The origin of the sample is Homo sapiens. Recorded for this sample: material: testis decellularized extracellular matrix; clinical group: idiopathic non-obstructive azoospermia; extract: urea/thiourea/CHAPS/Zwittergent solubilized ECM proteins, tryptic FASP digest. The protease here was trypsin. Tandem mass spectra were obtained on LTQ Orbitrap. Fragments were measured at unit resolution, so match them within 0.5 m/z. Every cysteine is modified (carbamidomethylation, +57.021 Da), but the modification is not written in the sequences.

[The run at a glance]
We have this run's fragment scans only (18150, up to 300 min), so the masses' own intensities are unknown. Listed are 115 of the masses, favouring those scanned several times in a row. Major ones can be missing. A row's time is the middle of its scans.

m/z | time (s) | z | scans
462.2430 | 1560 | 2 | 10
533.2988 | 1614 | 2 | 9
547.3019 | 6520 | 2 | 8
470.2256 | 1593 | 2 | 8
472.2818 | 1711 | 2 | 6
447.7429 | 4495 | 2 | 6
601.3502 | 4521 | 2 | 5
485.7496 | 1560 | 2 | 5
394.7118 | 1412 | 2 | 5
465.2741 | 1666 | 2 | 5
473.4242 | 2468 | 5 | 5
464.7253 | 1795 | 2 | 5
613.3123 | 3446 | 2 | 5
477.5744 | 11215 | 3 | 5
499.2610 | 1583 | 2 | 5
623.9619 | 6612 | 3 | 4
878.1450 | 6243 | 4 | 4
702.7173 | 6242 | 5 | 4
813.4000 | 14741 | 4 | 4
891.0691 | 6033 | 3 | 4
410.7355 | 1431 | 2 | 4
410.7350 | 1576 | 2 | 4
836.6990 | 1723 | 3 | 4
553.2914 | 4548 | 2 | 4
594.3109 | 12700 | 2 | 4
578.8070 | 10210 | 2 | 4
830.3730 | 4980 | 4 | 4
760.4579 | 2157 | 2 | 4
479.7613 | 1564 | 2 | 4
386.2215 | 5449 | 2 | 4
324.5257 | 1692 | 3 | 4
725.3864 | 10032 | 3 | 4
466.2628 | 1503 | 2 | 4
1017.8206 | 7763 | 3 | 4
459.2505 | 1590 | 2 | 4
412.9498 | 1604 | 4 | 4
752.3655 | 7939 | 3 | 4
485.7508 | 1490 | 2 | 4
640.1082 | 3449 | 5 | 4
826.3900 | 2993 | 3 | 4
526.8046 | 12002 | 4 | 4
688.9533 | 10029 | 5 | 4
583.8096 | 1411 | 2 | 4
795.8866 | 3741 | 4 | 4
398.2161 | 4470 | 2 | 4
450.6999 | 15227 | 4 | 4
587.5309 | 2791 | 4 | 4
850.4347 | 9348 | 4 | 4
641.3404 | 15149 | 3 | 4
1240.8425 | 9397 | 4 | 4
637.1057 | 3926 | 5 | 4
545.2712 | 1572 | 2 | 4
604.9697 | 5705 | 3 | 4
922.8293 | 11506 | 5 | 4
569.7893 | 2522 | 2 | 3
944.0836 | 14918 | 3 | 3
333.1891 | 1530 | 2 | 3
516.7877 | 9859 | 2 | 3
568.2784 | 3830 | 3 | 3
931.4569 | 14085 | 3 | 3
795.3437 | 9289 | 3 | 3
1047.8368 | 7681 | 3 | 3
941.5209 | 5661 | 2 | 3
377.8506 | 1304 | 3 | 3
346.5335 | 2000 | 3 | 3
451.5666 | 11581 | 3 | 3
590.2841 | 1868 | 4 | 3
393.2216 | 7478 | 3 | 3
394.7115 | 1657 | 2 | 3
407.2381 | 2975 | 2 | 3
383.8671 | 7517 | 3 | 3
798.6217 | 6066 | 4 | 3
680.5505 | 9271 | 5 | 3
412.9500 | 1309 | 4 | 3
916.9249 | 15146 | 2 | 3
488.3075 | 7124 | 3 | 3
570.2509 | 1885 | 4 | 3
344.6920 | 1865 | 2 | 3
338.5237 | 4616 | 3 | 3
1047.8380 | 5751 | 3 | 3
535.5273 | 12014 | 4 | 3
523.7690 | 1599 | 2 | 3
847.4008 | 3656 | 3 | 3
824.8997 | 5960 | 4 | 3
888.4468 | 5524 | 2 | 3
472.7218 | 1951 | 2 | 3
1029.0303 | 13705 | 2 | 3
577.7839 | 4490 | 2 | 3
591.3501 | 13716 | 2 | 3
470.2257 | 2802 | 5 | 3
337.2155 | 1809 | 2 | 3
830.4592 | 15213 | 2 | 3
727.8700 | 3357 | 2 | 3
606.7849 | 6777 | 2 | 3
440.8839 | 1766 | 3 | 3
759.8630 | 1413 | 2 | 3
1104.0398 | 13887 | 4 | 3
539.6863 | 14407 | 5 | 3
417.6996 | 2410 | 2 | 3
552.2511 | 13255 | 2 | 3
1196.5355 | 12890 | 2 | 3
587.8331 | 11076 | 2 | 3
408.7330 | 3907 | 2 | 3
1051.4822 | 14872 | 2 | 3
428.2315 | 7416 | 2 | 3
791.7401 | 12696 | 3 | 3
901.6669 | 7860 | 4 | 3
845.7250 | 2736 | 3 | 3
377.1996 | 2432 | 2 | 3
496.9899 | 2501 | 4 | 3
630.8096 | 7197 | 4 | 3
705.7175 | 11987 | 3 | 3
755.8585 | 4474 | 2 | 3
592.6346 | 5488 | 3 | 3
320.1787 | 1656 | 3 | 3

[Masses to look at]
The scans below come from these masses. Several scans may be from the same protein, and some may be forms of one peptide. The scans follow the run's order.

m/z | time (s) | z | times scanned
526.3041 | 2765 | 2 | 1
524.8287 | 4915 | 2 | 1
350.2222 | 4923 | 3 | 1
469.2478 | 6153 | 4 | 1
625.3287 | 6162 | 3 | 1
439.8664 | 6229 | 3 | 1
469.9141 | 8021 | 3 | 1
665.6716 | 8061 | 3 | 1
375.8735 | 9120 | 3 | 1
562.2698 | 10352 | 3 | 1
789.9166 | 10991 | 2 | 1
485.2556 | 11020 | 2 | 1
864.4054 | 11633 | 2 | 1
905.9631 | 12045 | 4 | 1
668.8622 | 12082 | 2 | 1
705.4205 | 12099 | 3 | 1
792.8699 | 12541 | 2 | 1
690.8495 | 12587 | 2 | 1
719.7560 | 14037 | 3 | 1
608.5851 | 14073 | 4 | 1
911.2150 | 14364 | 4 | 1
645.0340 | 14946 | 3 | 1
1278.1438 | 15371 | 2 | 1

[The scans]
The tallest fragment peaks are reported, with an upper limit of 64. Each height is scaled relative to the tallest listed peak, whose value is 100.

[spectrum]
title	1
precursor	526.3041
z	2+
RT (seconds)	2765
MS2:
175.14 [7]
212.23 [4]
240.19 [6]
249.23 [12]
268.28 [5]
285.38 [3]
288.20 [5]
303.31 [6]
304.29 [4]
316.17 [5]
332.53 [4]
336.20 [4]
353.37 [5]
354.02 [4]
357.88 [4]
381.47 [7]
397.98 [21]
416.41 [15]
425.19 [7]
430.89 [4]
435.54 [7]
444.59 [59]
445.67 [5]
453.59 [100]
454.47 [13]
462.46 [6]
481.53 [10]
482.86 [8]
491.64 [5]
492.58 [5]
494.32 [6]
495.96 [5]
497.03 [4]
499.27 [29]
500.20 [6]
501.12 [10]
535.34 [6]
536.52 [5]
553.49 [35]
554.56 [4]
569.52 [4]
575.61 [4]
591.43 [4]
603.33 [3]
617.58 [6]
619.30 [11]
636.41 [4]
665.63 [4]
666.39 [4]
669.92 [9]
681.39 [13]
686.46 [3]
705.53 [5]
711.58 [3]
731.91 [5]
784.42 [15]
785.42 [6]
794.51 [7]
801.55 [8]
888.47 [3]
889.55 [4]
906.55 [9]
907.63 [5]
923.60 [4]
Proposed sequence: QEIQHLRK
Confidence: confident, 99%
Annotation: b2-H2O = 240.19 | y2 = 303.31 | y6++ = 397.98 | y3 = 416.41 | b7++ or y7-H2O++ = 453.59 | b4 = 499.27 | b4 isotope = 500.20 | y4-H2O = 535.34 | y4 = 553.49 | y4 isotope = 554.56 | b5-NH3 = 619.30 | b5 = 636.41 | y5 = 681.39 | y6 = 794.51 | b7-NH3 = 888.47 | y7-NH3 = 906.55 | y7-NH3 isotope = 907.63 | y7 = 923.60

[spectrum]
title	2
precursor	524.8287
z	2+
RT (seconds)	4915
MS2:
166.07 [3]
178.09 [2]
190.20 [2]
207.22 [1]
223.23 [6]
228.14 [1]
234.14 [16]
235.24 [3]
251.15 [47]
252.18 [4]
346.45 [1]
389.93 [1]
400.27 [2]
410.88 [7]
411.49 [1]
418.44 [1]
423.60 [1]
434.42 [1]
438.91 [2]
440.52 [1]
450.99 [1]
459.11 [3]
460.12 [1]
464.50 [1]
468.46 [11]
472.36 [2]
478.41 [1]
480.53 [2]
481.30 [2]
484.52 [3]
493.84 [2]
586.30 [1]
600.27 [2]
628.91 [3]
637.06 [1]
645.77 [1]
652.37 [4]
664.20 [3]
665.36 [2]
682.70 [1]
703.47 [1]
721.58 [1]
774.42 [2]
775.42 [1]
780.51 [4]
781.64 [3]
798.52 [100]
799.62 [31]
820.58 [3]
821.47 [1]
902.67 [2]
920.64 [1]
Proposed sequence: IHPELLAKK
Confidence: probable, 90%
Annotation: a2 = 223.23 | b2-NH3 = 234.14 | b2 = 251.15 | y8++ = 468.46 | b7 = 774.42 | y7-H2O = 780.51 | y7 = 798.52 | y7 isotope = 799.62 | b8 = 902.67

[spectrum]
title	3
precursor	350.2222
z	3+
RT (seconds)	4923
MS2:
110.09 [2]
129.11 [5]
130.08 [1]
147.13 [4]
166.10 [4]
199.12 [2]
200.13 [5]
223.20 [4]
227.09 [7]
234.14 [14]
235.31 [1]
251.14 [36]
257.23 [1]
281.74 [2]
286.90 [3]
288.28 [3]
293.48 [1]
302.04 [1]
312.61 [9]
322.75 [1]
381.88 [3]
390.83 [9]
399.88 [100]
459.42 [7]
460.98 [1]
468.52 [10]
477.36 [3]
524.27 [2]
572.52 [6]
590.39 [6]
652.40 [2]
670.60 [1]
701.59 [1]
Proposed sequence: IHPELLAKK
Confidence: confident, 99%
Annotation: H immonium = 110.09 | y1 = 147.13 | a2 = 223.20 | b2-NH3 = 234.14 | b2 = 251.14 | y8+++ = 312.61 | y7-H2O++ = 390.83 | y7++ = 399.88 | y4 = 459.42 | y8++ = 468.52 | b4 = 477.36 | y5 = 572.52 | b5 = 590.39

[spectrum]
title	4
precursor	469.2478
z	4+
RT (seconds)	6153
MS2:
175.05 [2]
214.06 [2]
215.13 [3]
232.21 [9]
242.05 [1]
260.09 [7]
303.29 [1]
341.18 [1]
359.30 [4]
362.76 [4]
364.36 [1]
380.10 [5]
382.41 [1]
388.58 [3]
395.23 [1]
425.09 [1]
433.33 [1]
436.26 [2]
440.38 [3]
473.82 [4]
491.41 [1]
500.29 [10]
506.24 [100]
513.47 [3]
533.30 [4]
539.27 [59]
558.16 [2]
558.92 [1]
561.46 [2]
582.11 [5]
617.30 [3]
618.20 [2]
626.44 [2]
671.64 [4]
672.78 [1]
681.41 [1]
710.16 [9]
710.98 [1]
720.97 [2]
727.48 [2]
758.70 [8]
Proposed sequence: CVVPGQAHAQVTWHKR
Confidence: confident, 99%
Annotation: y1 = 175.05 | a2 = 232.21 | b2 = 260.09 | b3 = 359.30 | y3 = 440.38 | y12+++ = 473.82 | y13-H2O+++ = 500.29 | y13+++ = 506.24 | y14+++ = 539.27 | y9++ = 582.11 | y10++ = 617.30 | y4 = 626.44 | y12++ = 710.16 | y13++ = 758.70

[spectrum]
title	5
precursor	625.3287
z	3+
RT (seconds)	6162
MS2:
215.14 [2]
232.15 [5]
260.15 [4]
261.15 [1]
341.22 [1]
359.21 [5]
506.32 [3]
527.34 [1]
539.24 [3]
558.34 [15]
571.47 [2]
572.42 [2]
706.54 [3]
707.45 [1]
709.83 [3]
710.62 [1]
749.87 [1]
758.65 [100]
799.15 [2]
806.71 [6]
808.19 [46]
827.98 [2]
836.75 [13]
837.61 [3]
Same neutral mass as scan 4, at another charge and at about the same time. The peaks in common include that scan's b2, b3, y12++, y13++, y13+++ and y14+++.
Proposed sequence: CVVPGQAHAQVTWHKR
Confidence: possible, 60%
Annotation: a2 = 232.15 | b2 = 260.15 | b3 = 359.21 | y13+++ = 506.32 | y14+++ = 539.24 | y12++ = 709.83 | y13++ = 758.65 | y14++ = 808.19

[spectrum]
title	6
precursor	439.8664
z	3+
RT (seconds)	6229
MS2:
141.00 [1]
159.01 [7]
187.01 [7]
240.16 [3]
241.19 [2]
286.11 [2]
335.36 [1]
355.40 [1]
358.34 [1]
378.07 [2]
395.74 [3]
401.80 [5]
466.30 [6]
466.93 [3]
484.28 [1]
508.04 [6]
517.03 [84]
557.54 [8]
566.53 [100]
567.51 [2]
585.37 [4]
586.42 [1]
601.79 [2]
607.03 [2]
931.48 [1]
Proposed sequence: no reliable match

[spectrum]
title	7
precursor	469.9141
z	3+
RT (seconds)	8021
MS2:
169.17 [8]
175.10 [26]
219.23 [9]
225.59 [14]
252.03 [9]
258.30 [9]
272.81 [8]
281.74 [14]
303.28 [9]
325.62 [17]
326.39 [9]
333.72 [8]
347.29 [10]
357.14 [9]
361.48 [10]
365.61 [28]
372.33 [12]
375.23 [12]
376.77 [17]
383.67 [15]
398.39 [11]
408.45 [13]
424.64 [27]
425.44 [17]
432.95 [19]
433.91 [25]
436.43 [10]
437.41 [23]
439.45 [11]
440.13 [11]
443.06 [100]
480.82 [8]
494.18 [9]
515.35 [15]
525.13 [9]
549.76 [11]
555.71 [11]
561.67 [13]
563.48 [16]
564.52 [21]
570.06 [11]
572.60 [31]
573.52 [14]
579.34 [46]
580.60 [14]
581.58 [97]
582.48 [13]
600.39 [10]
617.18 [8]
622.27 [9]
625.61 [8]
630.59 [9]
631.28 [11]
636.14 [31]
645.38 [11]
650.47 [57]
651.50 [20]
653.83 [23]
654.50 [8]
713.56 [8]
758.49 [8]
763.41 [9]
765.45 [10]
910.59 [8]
Proposed sequence: M(ox)VNHFIAEFKR
Confidence: confident, 99%
Annotation: y1 = 175.10 | y2 = 303.28 | y5++ = 325.62 | y9-H2O++ = 572.60 | y4 = 579.34 | y9++ = 581.58 | b5 = 645.38 | y5 = 650.47 | y5 isotope = 651.50 | b6 = 758.49 | y6 = 763.41 | y7 = 910.59

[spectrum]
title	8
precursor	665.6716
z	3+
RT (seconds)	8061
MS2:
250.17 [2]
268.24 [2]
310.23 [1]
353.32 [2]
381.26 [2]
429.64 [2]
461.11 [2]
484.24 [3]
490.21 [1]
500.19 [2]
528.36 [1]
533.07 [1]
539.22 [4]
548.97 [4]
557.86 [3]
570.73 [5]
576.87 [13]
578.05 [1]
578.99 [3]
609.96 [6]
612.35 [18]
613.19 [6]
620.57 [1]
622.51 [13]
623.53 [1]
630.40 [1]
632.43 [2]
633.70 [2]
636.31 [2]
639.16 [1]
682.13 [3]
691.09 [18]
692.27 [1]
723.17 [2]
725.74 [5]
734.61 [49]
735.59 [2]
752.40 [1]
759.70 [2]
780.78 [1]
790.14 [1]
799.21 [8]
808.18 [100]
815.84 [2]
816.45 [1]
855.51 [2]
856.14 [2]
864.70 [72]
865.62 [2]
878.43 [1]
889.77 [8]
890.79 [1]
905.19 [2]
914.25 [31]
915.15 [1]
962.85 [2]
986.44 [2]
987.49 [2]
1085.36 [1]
Proposed sequence: APVIFSHSSAYSVCASRR
Confidence: confident, 99%
Annotation: b3-H2O = 250.17 | b3 = 268.24 | a4 = 353.32 | y14+++ = 539.22 | y15+++ = 576.87 | y10++ = 578.99 | y11++ = 622.51 | y12++ = 691.09 | y13++ = 734.61 | y14++ = 808.18 | y15-H2O++ = 855.51 | y15++ = 864.70 | y16++ = 914.25

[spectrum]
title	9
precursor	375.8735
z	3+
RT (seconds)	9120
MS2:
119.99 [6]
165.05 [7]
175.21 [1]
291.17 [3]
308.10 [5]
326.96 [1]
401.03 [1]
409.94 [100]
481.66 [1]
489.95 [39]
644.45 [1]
Proposed sequence: FCGGFLIRR
Confidence: probable, 90%
Annotation: y1 = 175.21 | b2-NH3 = 291.17 | b2 = 308.10 | y7++ = 409.94 | y8++ = 489.95

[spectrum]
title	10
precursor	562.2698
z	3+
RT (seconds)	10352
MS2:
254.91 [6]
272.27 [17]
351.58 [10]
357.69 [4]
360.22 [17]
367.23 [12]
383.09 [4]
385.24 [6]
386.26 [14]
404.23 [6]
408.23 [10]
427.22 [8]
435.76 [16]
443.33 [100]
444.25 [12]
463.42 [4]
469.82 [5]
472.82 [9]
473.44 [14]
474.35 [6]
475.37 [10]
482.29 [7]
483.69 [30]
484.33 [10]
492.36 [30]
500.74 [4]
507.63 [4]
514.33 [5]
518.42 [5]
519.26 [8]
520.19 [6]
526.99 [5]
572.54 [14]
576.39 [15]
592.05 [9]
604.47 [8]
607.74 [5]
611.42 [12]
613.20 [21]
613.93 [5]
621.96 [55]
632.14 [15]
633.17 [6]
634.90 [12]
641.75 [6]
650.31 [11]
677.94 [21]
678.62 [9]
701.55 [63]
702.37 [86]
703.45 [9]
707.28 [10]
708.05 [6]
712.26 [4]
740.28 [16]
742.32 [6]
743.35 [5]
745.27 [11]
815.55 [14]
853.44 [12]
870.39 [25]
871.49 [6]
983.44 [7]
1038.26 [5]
Proposed sequence: DFDHNLQLCVGNPR
Confidence: confident, 99%
Annotation: y2 = 272.27 | b3-H2O = 360.22 | y3 = 386.26 | y7++ = 408.23 | b7++ = 435.76 | y4 = 443.33 | y4 isotope = 444.25 | b8++ = 492.36 | b9++ = 572.54 | b10++ = 621.96 | b11++ = 650.31 | y6 = 702.37 | y6 isotope = 703.45 | b12++ = 707.28 | b6 = 742.32 | y7 = 815.55 | b7-NH3 = 853.44 | b7 = 870.39 | b7 isotope = 871.49 | b8 = 983.44

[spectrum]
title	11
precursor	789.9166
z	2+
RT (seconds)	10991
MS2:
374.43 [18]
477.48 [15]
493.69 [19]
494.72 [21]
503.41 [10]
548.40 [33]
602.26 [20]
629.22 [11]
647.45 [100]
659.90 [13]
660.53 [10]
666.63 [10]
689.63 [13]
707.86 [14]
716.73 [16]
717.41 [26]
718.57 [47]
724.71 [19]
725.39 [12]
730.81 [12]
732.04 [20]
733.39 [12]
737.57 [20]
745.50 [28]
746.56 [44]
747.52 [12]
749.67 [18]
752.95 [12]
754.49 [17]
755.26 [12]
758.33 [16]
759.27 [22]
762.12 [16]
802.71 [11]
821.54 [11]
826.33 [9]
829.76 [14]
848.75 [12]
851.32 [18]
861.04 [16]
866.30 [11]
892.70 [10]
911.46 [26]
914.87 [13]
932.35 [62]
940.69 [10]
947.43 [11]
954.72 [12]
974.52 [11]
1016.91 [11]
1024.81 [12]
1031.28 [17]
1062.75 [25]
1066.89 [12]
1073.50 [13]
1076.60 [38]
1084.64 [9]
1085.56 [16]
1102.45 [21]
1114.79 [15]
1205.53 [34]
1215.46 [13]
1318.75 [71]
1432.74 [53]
Proposed sequence: HILLAVANDEELNQ
Confidence: confident, 99%
Annotation: y3 = 374.43 | b4 = 477.48 | y4 = 503.41 | b5 = 548.40 | b6 = 647.45 | b7 = 718.57 | y8 = 932.35 | b9 = 947.43 | b10 = 1076.60 | y10 = 1102.45 | b11 = 1205.53 | y11 = 1215.46 | b12 = 1318.75 | b13 = 1432.74

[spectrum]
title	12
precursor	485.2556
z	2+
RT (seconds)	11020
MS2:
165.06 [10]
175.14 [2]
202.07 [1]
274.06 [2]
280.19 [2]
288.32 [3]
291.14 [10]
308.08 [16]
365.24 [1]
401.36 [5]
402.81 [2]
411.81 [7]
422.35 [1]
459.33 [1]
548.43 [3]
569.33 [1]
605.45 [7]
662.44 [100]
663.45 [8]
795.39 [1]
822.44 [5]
Compared with scan 9, the neutral mass is about 156.10 Da lighter. The peaks in common include scan 9's b2 and y1. Shifted by that mass, divided by the ion's charge: scan 9's y8++ to 411.81 (y7++ here).
Proposed sequence: FCGGFLIR
Confidence: confident, 99%
Annotation: y1 = 175.14 | a2 = 280.19 | y2 = 288.32 | b2-NH3 = 291.14 | b2 = 308.08 | b3 = 365.24 | y3 = 401.36 | y7++ = 411.81 | y4 = 548.43 | b5 = 569.33 | y5 = 605.45 | y6 = 662.44 | y6 isotope = 663.45 | b7 = 795.39 | y7 = 822.44

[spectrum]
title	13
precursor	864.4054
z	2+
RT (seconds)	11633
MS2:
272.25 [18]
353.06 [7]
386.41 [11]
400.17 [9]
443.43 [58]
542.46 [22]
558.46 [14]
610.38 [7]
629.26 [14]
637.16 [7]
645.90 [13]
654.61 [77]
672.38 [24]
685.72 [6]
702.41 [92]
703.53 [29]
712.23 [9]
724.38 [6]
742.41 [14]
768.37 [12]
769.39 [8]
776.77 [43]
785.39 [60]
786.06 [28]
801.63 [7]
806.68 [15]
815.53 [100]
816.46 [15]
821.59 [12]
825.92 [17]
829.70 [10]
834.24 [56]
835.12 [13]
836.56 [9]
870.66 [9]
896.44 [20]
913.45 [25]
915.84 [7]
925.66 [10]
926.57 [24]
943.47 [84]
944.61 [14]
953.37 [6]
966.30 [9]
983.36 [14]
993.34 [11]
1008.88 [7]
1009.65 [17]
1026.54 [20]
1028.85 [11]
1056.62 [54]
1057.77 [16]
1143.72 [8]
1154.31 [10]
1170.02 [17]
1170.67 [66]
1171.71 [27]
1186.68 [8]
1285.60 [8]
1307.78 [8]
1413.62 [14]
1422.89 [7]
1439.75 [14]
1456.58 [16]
Compared with scan 10, this peptide measures about 43.01 Da heavier. The peaks in common include scan 10's y2, y3, y4, y6 and y7. Moved by the same mass: scan 10's b6 to 785.39, b7 to 913.45, b8 to 1026.54.
Proposed sequence: (carb)-DFDHNLQLCVGNPR
Confidence: likely, 65%
Annotation: y2 = 272.25 | y3 = 386.41 | y4 = 443.43 | y5 = 542.46 | y11++ = 654.61 | b5 = 672.38 | y6 = 702.41 | y6 isotope = 703.53 | b6-NH3 = 768.37 | b6 = 785.39 | y7 = 815.53 | y7 isotope = 816.46 | b7-NH3 = 896.44 | b7 = 913.45 | y8-NH3 = 926.57 | y8 = 943.47 | y8 isotope = 944.61 | b8 = 1026.54 | y9 = 1056.62 | y9 isotope = 1057.77 | y10 = 1170.67 | y10 isotope = 1171.71 | b9 = 1186.68 | b10 = 1285.60 | y11 = 1307.78 | y12 = 1422.89 | b12-NH3 = 1439.75 | b12 = 1456.58

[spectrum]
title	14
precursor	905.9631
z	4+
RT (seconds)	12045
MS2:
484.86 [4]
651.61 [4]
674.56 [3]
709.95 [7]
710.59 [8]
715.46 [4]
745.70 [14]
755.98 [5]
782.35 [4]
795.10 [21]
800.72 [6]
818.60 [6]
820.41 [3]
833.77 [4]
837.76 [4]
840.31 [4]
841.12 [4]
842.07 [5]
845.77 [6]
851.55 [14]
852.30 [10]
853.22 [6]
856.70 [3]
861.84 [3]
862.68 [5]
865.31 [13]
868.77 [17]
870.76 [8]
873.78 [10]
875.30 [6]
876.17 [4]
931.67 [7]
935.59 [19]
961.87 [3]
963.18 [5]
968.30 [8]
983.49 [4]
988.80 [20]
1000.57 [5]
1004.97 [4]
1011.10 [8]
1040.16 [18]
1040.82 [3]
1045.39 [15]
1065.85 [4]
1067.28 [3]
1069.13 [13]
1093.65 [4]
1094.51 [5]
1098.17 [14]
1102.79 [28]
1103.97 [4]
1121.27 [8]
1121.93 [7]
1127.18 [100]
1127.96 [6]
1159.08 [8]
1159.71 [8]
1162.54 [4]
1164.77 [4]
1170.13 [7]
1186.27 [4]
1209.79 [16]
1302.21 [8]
Proposed sequence: IESSSSQVAEGQTLDLNCLVAGQAHAQVTWHKR
Confidence: confident, 99%
Annotation: y13++ = 745.70 | y14++ = 795.10 | y15++ = 851.55 | y23+++ = 868.77 | y16++ = 931.67 | y25+++ = 935.59 | y26+++ = 968.30 | y17++ = 988.80 | y27+++ = 1011.10 | y28+++ = 1040.16 | y18++ = 1045.39 | y29+++ = 1069.13 | y30+++ = 1098.17 | y19++ = 1102.79 | y31+++ = 1127.18 | y20++ = 1159.08 | y9 = 1162.54 | y21++ = 1209.79 | y23++ = 1302.21

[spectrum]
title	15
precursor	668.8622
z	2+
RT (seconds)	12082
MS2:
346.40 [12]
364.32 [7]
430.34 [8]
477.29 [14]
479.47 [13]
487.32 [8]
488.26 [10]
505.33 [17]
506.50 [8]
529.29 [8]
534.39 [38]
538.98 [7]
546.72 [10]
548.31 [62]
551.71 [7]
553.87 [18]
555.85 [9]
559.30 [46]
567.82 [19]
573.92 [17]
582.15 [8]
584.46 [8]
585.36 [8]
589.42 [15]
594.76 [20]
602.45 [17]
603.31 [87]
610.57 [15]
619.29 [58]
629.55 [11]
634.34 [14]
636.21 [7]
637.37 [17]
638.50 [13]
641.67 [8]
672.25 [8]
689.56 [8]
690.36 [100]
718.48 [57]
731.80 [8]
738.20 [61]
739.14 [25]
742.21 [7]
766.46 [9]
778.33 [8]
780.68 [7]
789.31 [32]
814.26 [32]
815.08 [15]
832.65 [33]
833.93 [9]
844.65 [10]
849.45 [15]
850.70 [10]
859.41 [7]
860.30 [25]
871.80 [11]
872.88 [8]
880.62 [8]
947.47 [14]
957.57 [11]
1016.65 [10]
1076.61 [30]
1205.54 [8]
Compared with scan 11, this peptide measures about 242.11 Da lighter. Recurring here: scan 11's b4, b5, b7, b9, b10 and b11. Moved by the same mass: that scan's y8 to 690.36 (y6 here), y10 to 860.30 (y8 here).
Proposed sequence: HILLAVANDEEL
Confidence: confident, 99%
Annotation: b3-H2O = 346.40 | b3 = 364.32 | b4 = 477.29 | y4-H2O = 487.32 | y4 = 505.33 | b10++ = 538.98 | b5 = 548.31 | b11++ = 603.31 | y5 = 619.29 | b6-H2O = 629.55 | y6-H2O = 672.25 | y6 = 690.36 | b7 = 718.48 | y7 = 789.31 | b8 = 832.65 | y8 = 860.30 | b9 = 947.47 | b10 = 1076.61 | b11 = 1205.54

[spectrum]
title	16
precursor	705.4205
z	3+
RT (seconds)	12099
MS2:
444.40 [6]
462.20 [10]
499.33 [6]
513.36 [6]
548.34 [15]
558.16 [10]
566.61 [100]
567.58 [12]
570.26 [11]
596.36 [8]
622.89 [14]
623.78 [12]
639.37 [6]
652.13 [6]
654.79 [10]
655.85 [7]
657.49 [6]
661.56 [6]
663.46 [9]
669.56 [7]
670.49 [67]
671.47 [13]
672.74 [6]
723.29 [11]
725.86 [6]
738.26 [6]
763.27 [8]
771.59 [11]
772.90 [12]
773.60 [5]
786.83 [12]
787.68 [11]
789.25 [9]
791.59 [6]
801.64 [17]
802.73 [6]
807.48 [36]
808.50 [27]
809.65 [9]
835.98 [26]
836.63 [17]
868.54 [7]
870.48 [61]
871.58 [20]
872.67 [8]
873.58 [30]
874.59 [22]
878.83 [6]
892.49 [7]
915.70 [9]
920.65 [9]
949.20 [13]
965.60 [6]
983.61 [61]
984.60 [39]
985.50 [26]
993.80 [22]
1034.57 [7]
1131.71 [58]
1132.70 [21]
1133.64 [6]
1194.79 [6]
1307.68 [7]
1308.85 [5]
Proposed sequence: KGVTIASGGVLPNIHPELLAK
Confidence: confident, 99%
Annotation: y4 = 444.40 | b5 = 499.33 | y10++ = 566.61 | b6 = 570.26 | y11++ = 622.89 | b7-H2O = 639.37 | b14++ = 654.79 | b7 = 657.49 | y6 = 670.49 | y6 isotope = 671.47 | b15++ = 723.29 | b16++ or b9 = 771.59 | y15++ = 772.90 | y7 = 807.48 | b17++ = 835.98 | b10 = 870.48 | b10 isotope = 871.58 | b18++ = 892.49 | y18++ = 915.70 | y8 = 920.65 | b19++ = 949.20 | b11 = 983.61 | y20++ = 993.80 | y9 = 1034.57 | y10 = 1131.71 | y10 isotope = 1132.70 | b13 = 1194.79 | b14 = 1307.68 | b14 isotope = 1308.85

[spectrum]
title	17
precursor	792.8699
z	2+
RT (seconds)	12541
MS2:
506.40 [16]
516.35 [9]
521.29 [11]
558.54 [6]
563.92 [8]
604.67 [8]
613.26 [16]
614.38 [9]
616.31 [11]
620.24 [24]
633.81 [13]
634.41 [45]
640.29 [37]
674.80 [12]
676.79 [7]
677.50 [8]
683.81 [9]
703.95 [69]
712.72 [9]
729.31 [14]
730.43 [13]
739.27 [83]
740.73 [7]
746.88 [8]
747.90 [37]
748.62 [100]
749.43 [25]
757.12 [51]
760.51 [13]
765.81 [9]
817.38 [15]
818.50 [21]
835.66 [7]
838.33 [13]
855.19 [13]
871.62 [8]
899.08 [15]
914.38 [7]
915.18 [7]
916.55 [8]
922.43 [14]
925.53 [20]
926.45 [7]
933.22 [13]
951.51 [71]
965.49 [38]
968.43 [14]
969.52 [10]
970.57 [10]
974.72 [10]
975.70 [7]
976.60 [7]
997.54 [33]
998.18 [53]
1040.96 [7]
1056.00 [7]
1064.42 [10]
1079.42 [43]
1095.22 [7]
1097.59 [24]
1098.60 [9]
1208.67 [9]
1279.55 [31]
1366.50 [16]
Proposed sequence: FQSSAVM(ox)ALQEASEA
Confidence: confident, 99%
Annotation: y5 = 506.40 | b5 = 521.29 | y6-H2O = 616.31 | b6 = 620.24 | y6 = 634.41 | y7-H2O = 729.31 | y8 = 818.50 | b8 = 838.33 | b9 = 951.51 | y9 = 965.49 | y10 = 1064.42 | b10 = 1079.42 | b11 = 1208.67 | b12 = 1279.55 | b13 = 1366.50

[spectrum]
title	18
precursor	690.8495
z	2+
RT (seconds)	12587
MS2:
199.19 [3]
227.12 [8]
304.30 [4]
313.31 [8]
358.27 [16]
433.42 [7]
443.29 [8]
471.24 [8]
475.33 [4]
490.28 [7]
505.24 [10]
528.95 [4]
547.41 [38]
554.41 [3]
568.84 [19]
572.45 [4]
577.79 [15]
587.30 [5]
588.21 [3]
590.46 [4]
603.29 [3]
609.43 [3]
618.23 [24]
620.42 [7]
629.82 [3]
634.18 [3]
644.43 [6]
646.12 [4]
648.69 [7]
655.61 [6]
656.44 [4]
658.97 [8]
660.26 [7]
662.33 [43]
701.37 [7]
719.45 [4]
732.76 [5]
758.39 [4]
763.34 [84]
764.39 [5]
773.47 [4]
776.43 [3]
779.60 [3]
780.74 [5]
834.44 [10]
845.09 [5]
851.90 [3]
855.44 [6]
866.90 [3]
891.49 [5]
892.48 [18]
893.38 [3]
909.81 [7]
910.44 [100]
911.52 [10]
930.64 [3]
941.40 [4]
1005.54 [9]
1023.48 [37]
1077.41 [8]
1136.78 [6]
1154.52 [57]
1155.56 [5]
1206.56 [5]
Proposed sequence: IIMLFTDGGEER
Confidence: confident, 99%
Annotation: a2 = 199.19 | b2 = 227.12 | y2 = 304.30 | b3 = 358.27 | a4 = 443.29 | b4 = 471.24 | y4 = 490.28 | y5 = 547.41 | y10-H2O++ = 568.84 | y10++ = 577.79 | a5 = 590.46 | b5 = 618.23 | y6 = 662.33 | b6-H2O = 701.37 | b6 = 719.45 | y7 = 763.34 | y7 isotope = 764.39 | b7 = 834.44 | b8 = 891.49 | y8-H2O = 892.48 | y8 = 910.44 | y8 isotope = 911.52 | y9-H2O = 1005.54 | y9 = 1023.48 | y10 = 1154.52 | y10 isotope = 1155.56 | b11 = 1206.56

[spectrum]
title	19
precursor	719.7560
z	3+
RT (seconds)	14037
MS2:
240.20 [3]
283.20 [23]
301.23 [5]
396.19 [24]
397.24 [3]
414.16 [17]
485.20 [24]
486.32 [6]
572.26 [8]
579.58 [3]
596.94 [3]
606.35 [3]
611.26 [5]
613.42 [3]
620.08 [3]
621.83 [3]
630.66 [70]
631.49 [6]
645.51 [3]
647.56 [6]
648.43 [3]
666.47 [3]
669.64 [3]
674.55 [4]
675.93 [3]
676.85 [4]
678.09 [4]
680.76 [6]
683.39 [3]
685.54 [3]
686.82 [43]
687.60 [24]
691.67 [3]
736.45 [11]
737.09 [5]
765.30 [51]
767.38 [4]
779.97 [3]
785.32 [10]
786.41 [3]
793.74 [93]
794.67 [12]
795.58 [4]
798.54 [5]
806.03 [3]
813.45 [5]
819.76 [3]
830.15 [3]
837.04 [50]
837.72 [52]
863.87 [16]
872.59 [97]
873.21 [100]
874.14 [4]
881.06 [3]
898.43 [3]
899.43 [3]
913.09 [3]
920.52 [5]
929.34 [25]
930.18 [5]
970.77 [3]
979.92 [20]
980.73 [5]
Proposed sequence: (carb)-GVTIASGGVLPNIHPELLAKK
Confidence: probable, 85%
Annotation: b3-H2O = 283.20 | b3 = 301.23 | b4-H2O = 396.19 | b4-H2O isotope = 397.24 | b4 = 414.16 | b5 = 485.20 | b5 isotope = 486.32 | b7-H2O = 611.26 | y11++ = 630.66 | y6-H2O = 683.39 | y12++ = 686.82 | y13++ = 736.45 | y14++ = 765.30 | b9-H2O = 767.38 | b9 = 785.32 | b9 isotope = 786.41 | y15++ or b16++ = 793.74 | y7 = 798.54 | y16++ = 837.04 | y17-NH3++ or y17-H2O++ = 863.87 | y17++ = 872.59 | b10 = 898.43 | y18++ = 929.34 | y19++ = 979.92

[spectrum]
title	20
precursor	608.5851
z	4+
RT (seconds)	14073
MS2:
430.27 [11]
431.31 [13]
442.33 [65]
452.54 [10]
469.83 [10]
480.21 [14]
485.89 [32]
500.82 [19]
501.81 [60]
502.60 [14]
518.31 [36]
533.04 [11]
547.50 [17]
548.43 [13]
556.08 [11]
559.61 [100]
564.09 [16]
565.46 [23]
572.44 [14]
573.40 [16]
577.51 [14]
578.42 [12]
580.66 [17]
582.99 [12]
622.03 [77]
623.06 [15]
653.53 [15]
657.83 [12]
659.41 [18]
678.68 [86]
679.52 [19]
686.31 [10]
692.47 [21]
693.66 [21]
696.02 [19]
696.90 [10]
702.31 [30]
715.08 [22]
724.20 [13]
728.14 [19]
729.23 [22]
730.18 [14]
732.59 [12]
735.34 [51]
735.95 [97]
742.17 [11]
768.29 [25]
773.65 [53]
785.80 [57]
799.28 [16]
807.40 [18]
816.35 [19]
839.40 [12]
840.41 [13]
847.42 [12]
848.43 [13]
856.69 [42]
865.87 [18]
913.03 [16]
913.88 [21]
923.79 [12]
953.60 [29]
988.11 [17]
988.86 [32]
Proposed sequence: INTQEYLDVLGRPMVLAGDKAK
Confidence: confident, 99%
Annotation: y14+++ = 485.89 | y5 = 518.31 | y12++ = 622.03 | y13++ = 678.68 | y7 = 702.31 | y14++ = 728.14 | y21+++ = 773.65 | y15++ = 785.80 | y17++ = 923.79 | y18++ = 988.11

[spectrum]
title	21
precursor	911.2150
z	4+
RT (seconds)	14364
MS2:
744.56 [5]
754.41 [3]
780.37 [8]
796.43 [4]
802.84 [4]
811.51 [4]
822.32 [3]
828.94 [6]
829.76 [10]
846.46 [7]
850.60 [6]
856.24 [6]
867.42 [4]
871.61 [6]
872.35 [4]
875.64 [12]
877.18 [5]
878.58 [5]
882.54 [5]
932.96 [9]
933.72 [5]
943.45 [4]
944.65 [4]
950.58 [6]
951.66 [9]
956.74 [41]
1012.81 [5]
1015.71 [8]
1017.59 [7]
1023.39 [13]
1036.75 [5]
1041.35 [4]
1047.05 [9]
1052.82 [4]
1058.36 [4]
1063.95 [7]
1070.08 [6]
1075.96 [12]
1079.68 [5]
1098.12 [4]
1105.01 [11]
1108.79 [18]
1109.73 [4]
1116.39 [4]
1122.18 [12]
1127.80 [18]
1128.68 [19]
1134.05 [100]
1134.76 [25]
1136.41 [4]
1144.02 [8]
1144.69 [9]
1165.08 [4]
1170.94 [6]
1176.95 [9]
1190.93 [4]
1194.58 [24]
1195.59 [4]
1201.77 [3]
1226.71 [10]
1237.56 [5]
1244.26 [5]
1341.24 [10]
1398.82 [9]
Proposed sequence: IESSSASLAN(deam)GHTLDLNCLVASQAPHTITWYKR
Confidence: possible, 60%
Lower-ranked matches: IESSSASLANGHTLDLNCLVASQAPHTITWYKR selected as M+1 (unlikely, 20%); IESSSASLANGHTLDLN(deam)CLVASQAPHTITWYKR (unlikely, 10%)
Annotation (best match): y14++ or y21+++ = 829.76 | b9 = 846.46 | y22+++ = 875.64 | y24+++ = 932.96 | b10-H2O = 943.45 | y25+++ = 956.74 | y17++ or y27+++ = 1023.39 | y28+++ = 1047.05 | y29+++ = 1075.96 | y18++ = 1079.68 | y30+++ = 1105.01 | y31+++ = 1134.05 | y9 = 1201.77 | y21++ = 1244.26 | y23++ = 1341.24 | y24++ = 1398.82

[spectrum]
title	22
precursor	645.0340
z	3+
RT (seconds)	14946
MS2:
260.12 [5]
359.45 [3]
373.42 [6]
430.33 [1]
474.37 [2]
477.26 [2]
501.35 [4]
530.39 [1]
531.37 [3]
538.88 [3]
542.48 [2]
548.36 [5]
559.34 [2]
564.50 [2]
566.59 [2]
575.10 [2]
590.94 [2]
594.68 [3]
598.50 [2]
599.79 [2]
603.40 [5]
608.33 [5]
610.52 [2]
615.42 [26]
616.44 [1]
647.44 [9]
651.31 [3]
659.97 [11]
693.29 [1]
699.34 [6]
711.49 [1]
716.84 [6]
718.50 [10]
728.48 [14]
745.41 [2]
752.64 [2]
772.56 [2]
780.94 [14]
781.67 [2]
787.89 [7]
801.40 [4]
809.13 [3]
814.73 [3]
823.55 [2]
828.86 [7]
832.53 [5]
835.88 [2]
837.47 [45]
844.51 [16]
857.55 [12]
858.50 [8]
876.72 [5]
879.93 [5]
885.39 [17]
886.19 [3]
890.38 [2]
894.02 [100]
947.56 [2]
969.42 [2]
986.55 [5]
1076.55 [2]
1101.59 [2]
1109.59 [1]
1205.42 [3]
Relative to scan 11, this peptide measures about 354.26 Da heavier. Shared peaks include that scan's b4, b5, b6, b7, b9 and b10. Moved by the same mass: that scan's y3 to 728.48 (y6 here), y4 to 857.55 (y7 here).
Proposed sequence: HILLAVANDEELNQLLK
Confidence: confident, 99%
Annotation: y2 = 260.12 | y3 = 373.42 | b9++ = 474.37 | b4 = 477.26 | y4 = 501.35 | b10++ = 538.88 | b5 = 548.36 | b11++ = 603.40 | y10++ = 608.33 | y5 = 615.42 | y5 isotope = 616.44 | b6 = 647.44 | b12++ = 659.97 | b13++ = 716.84 | b7 = 718.50 | y6 = 728.48 | b14++ = 780.94 | b8 = 832.53 | b15++ = 837.47 | y7 = 857.55 | y7 isotope = 858.50 | b16-H2O++ or b16-NH3++ = 885.39 | b16++ = 894.02 | b9 = 947.56 | y8 = 986.55 | b10 = 1076.55 | y9 = 1101.59

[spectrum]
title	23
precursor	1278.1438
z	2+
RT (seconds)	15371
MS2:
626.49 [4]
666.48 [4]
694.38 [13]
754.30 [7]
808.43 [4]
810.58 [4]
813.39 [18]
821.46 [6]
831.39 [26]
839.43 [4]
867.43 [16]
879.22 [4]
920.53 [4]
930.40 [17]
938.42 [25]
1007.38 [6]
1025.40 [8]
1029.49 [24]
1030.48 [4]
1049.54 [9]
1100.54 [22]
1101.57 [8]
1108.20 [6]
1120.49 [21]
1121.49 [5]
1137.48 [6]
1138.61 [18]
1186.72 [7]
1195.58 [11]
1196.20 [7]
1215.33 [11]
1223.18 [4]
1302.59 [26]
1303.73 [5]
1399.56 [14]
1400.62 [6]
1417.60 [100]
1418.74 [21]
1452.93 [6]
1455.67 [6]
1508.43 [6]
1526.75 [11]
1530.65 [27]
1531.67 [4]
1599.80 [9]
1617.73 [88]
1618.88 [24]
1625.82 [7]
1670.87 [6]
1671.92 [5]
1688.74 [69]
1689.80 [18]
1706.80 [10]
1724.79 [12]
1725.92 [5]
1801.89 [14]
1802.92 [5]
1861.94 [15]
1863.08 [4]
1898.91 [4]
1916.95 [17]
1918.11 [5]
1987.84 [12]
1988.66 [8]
Proposed sequence: LQVVQADIASIDSDAVVHPTNTDF
Confidence: confident, 99%
Annotation: y6 = 694.38 | b7 = 754.30 | y7-H2O = 813.39 | y7 = 831.39 | a8 = 839.43 | b8 = 867.43 | b9-H2O = 920.53 | y8 = 930.40 | b9 = 938.42 | b10 = 1025.40 | y9 = 1029.49 | y9 isotope = 1030.48 | y20-H2O++ = 1049.54 | y10 = 1100.54 | y10 isotope = 1101.57 | y21++ = 1108.20 | b11-H2O = 1120.49 | b11 = 1138.61 | b23++ = 1195.58 | y12 = 1302.59 | y12 isotope = 1303.73 | y13-H2O = 1399.56 | y13 = 1417.60 | y13 isotope = 1418.74 | b14 = 1455.67 | b15 = 1526.75 | y14 = 1530.65 | y14 isotope = 1531.67 | y15-H2O = 1599.80 | y15 = 1617.73 | y15 isotope = 1618.88 | b16 = 1625.82 | y16-H2O = 1670.87 | y16-H2O isotope = 1671.92 | y16 = 1688.74 | y16 isotope = 1689.80 | b17-H2O = 1706.80 | b17 = 1724.79 | b17 isotope = 1725.92 | y17 = 1801.89 | y17 isotope = 1802.92 | b18 = 1861.94 | b18 isotope = 1863.08 | y18-H2O = 1898.91 | y18 = 1916.95 | y18 isotope = 1918.11 | y19 = 1987.84 | y19 isotope = 1988.66

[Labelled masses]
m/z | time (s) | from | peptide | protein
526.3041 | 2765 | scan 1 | QEIQHLRK | SLMAP
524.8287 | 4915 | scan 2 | IHPELLAKK | MACROH2A1 (or a close relative)
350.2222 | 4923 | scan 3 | IHPELLAKK | MACROH2A1 (or a close relative)
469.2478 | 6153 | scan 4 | CVVPGQAHAQVTWHKR | HSPG2
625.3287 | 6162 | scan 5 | CVVPGQAHAQVTWHKR (uncertain) | HSPG2, if the peptide is right
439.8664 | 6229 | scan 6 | unassigned | -
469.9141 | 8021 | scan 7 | M(ox)VNHFIAEFKR | HSPA8
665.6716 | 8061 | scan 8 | APVIFSHSSAYSVCASRR | DPEP1
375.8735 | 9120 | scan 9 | FCGGFLIRR | CMA1
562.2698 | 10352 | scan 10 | DFDHNLQLCVGNPR | CMA1
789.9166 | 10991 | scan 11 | HILLAVANDEELNQ | MACROH2A1 (or a close relative)
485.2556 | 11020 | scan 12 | FCGGFLIR | CMA1
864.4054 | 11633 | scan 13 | (carb)-DFDHNLQLCVGNPR (uncertain) | CMA1, if the peptide is right
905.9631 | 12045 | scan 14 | IESSSSQVAEGQTLDLNCLVAGQAHAQVTWHKR | HSPG2
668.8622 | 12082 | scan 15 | HILLAVANDEEL | MACROH2A1 (or a close relative)
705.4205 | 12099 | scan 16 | KGVTIASGGVLPNIHPELLAK | MACROH2A1
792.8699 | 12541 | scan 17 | FQSSAVM(ox)ALQEASEA | H3C15
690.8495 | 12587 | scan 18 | IIMLFTDGGEER | CACNA2D1
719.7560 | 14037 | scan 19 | (carb)-GVTIASGGVLPNIHPELLAKK | MACROH2A1
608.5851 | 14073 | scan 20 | INTQEYLDVLGRPMVLAGDKAK | CACNA2D1
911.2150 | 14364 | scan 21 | IESSSASLAN(deam)GHTLDLNCLVASQAPHTITWYKR (modification uncertain) | HSPG2
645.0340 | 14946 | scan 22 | HILLAVANDEELNQLLK | MACROH2A1 (or a close relative)
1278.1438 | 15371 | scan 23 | LQVVQADIASIDSDAVVHPTNTDF | MACROH2A1

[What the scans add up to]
- Scans 2, 3, 11, 15, 16, 19, 22 and 23: 7 peptides of Core histone macro-H2A.1 (MACROH2A1, O75367). These scans cover residues 80-117 and 197-220 of its 369 residues. 4 of the peptides could also come from a close relative.
- Scans 4, 14 and 21: 3 peptides of Basement membrane-specific heparan sulfate proteoglycan core protein (HSPG2, P98160). These scans cover residues 2173-2188, 2441-2473 and 2538-2570 of its 4391 residues. Scan 5 may belong here too.
- Scans 9, 10 and 12: 3 peptides of Chymase (CMA1, P23946). These scans cover residues 50-58 and 180-193 of its 247 residues. Scan 13 may belong here too.
- Scans 18 and 20: 2 peptides of Voltage-dependent calcium channel subunit alpha-2/delta-1 (CACNA2D1, P54289). These scans cover residues 357-368 and 421-442 of its 1103 residues.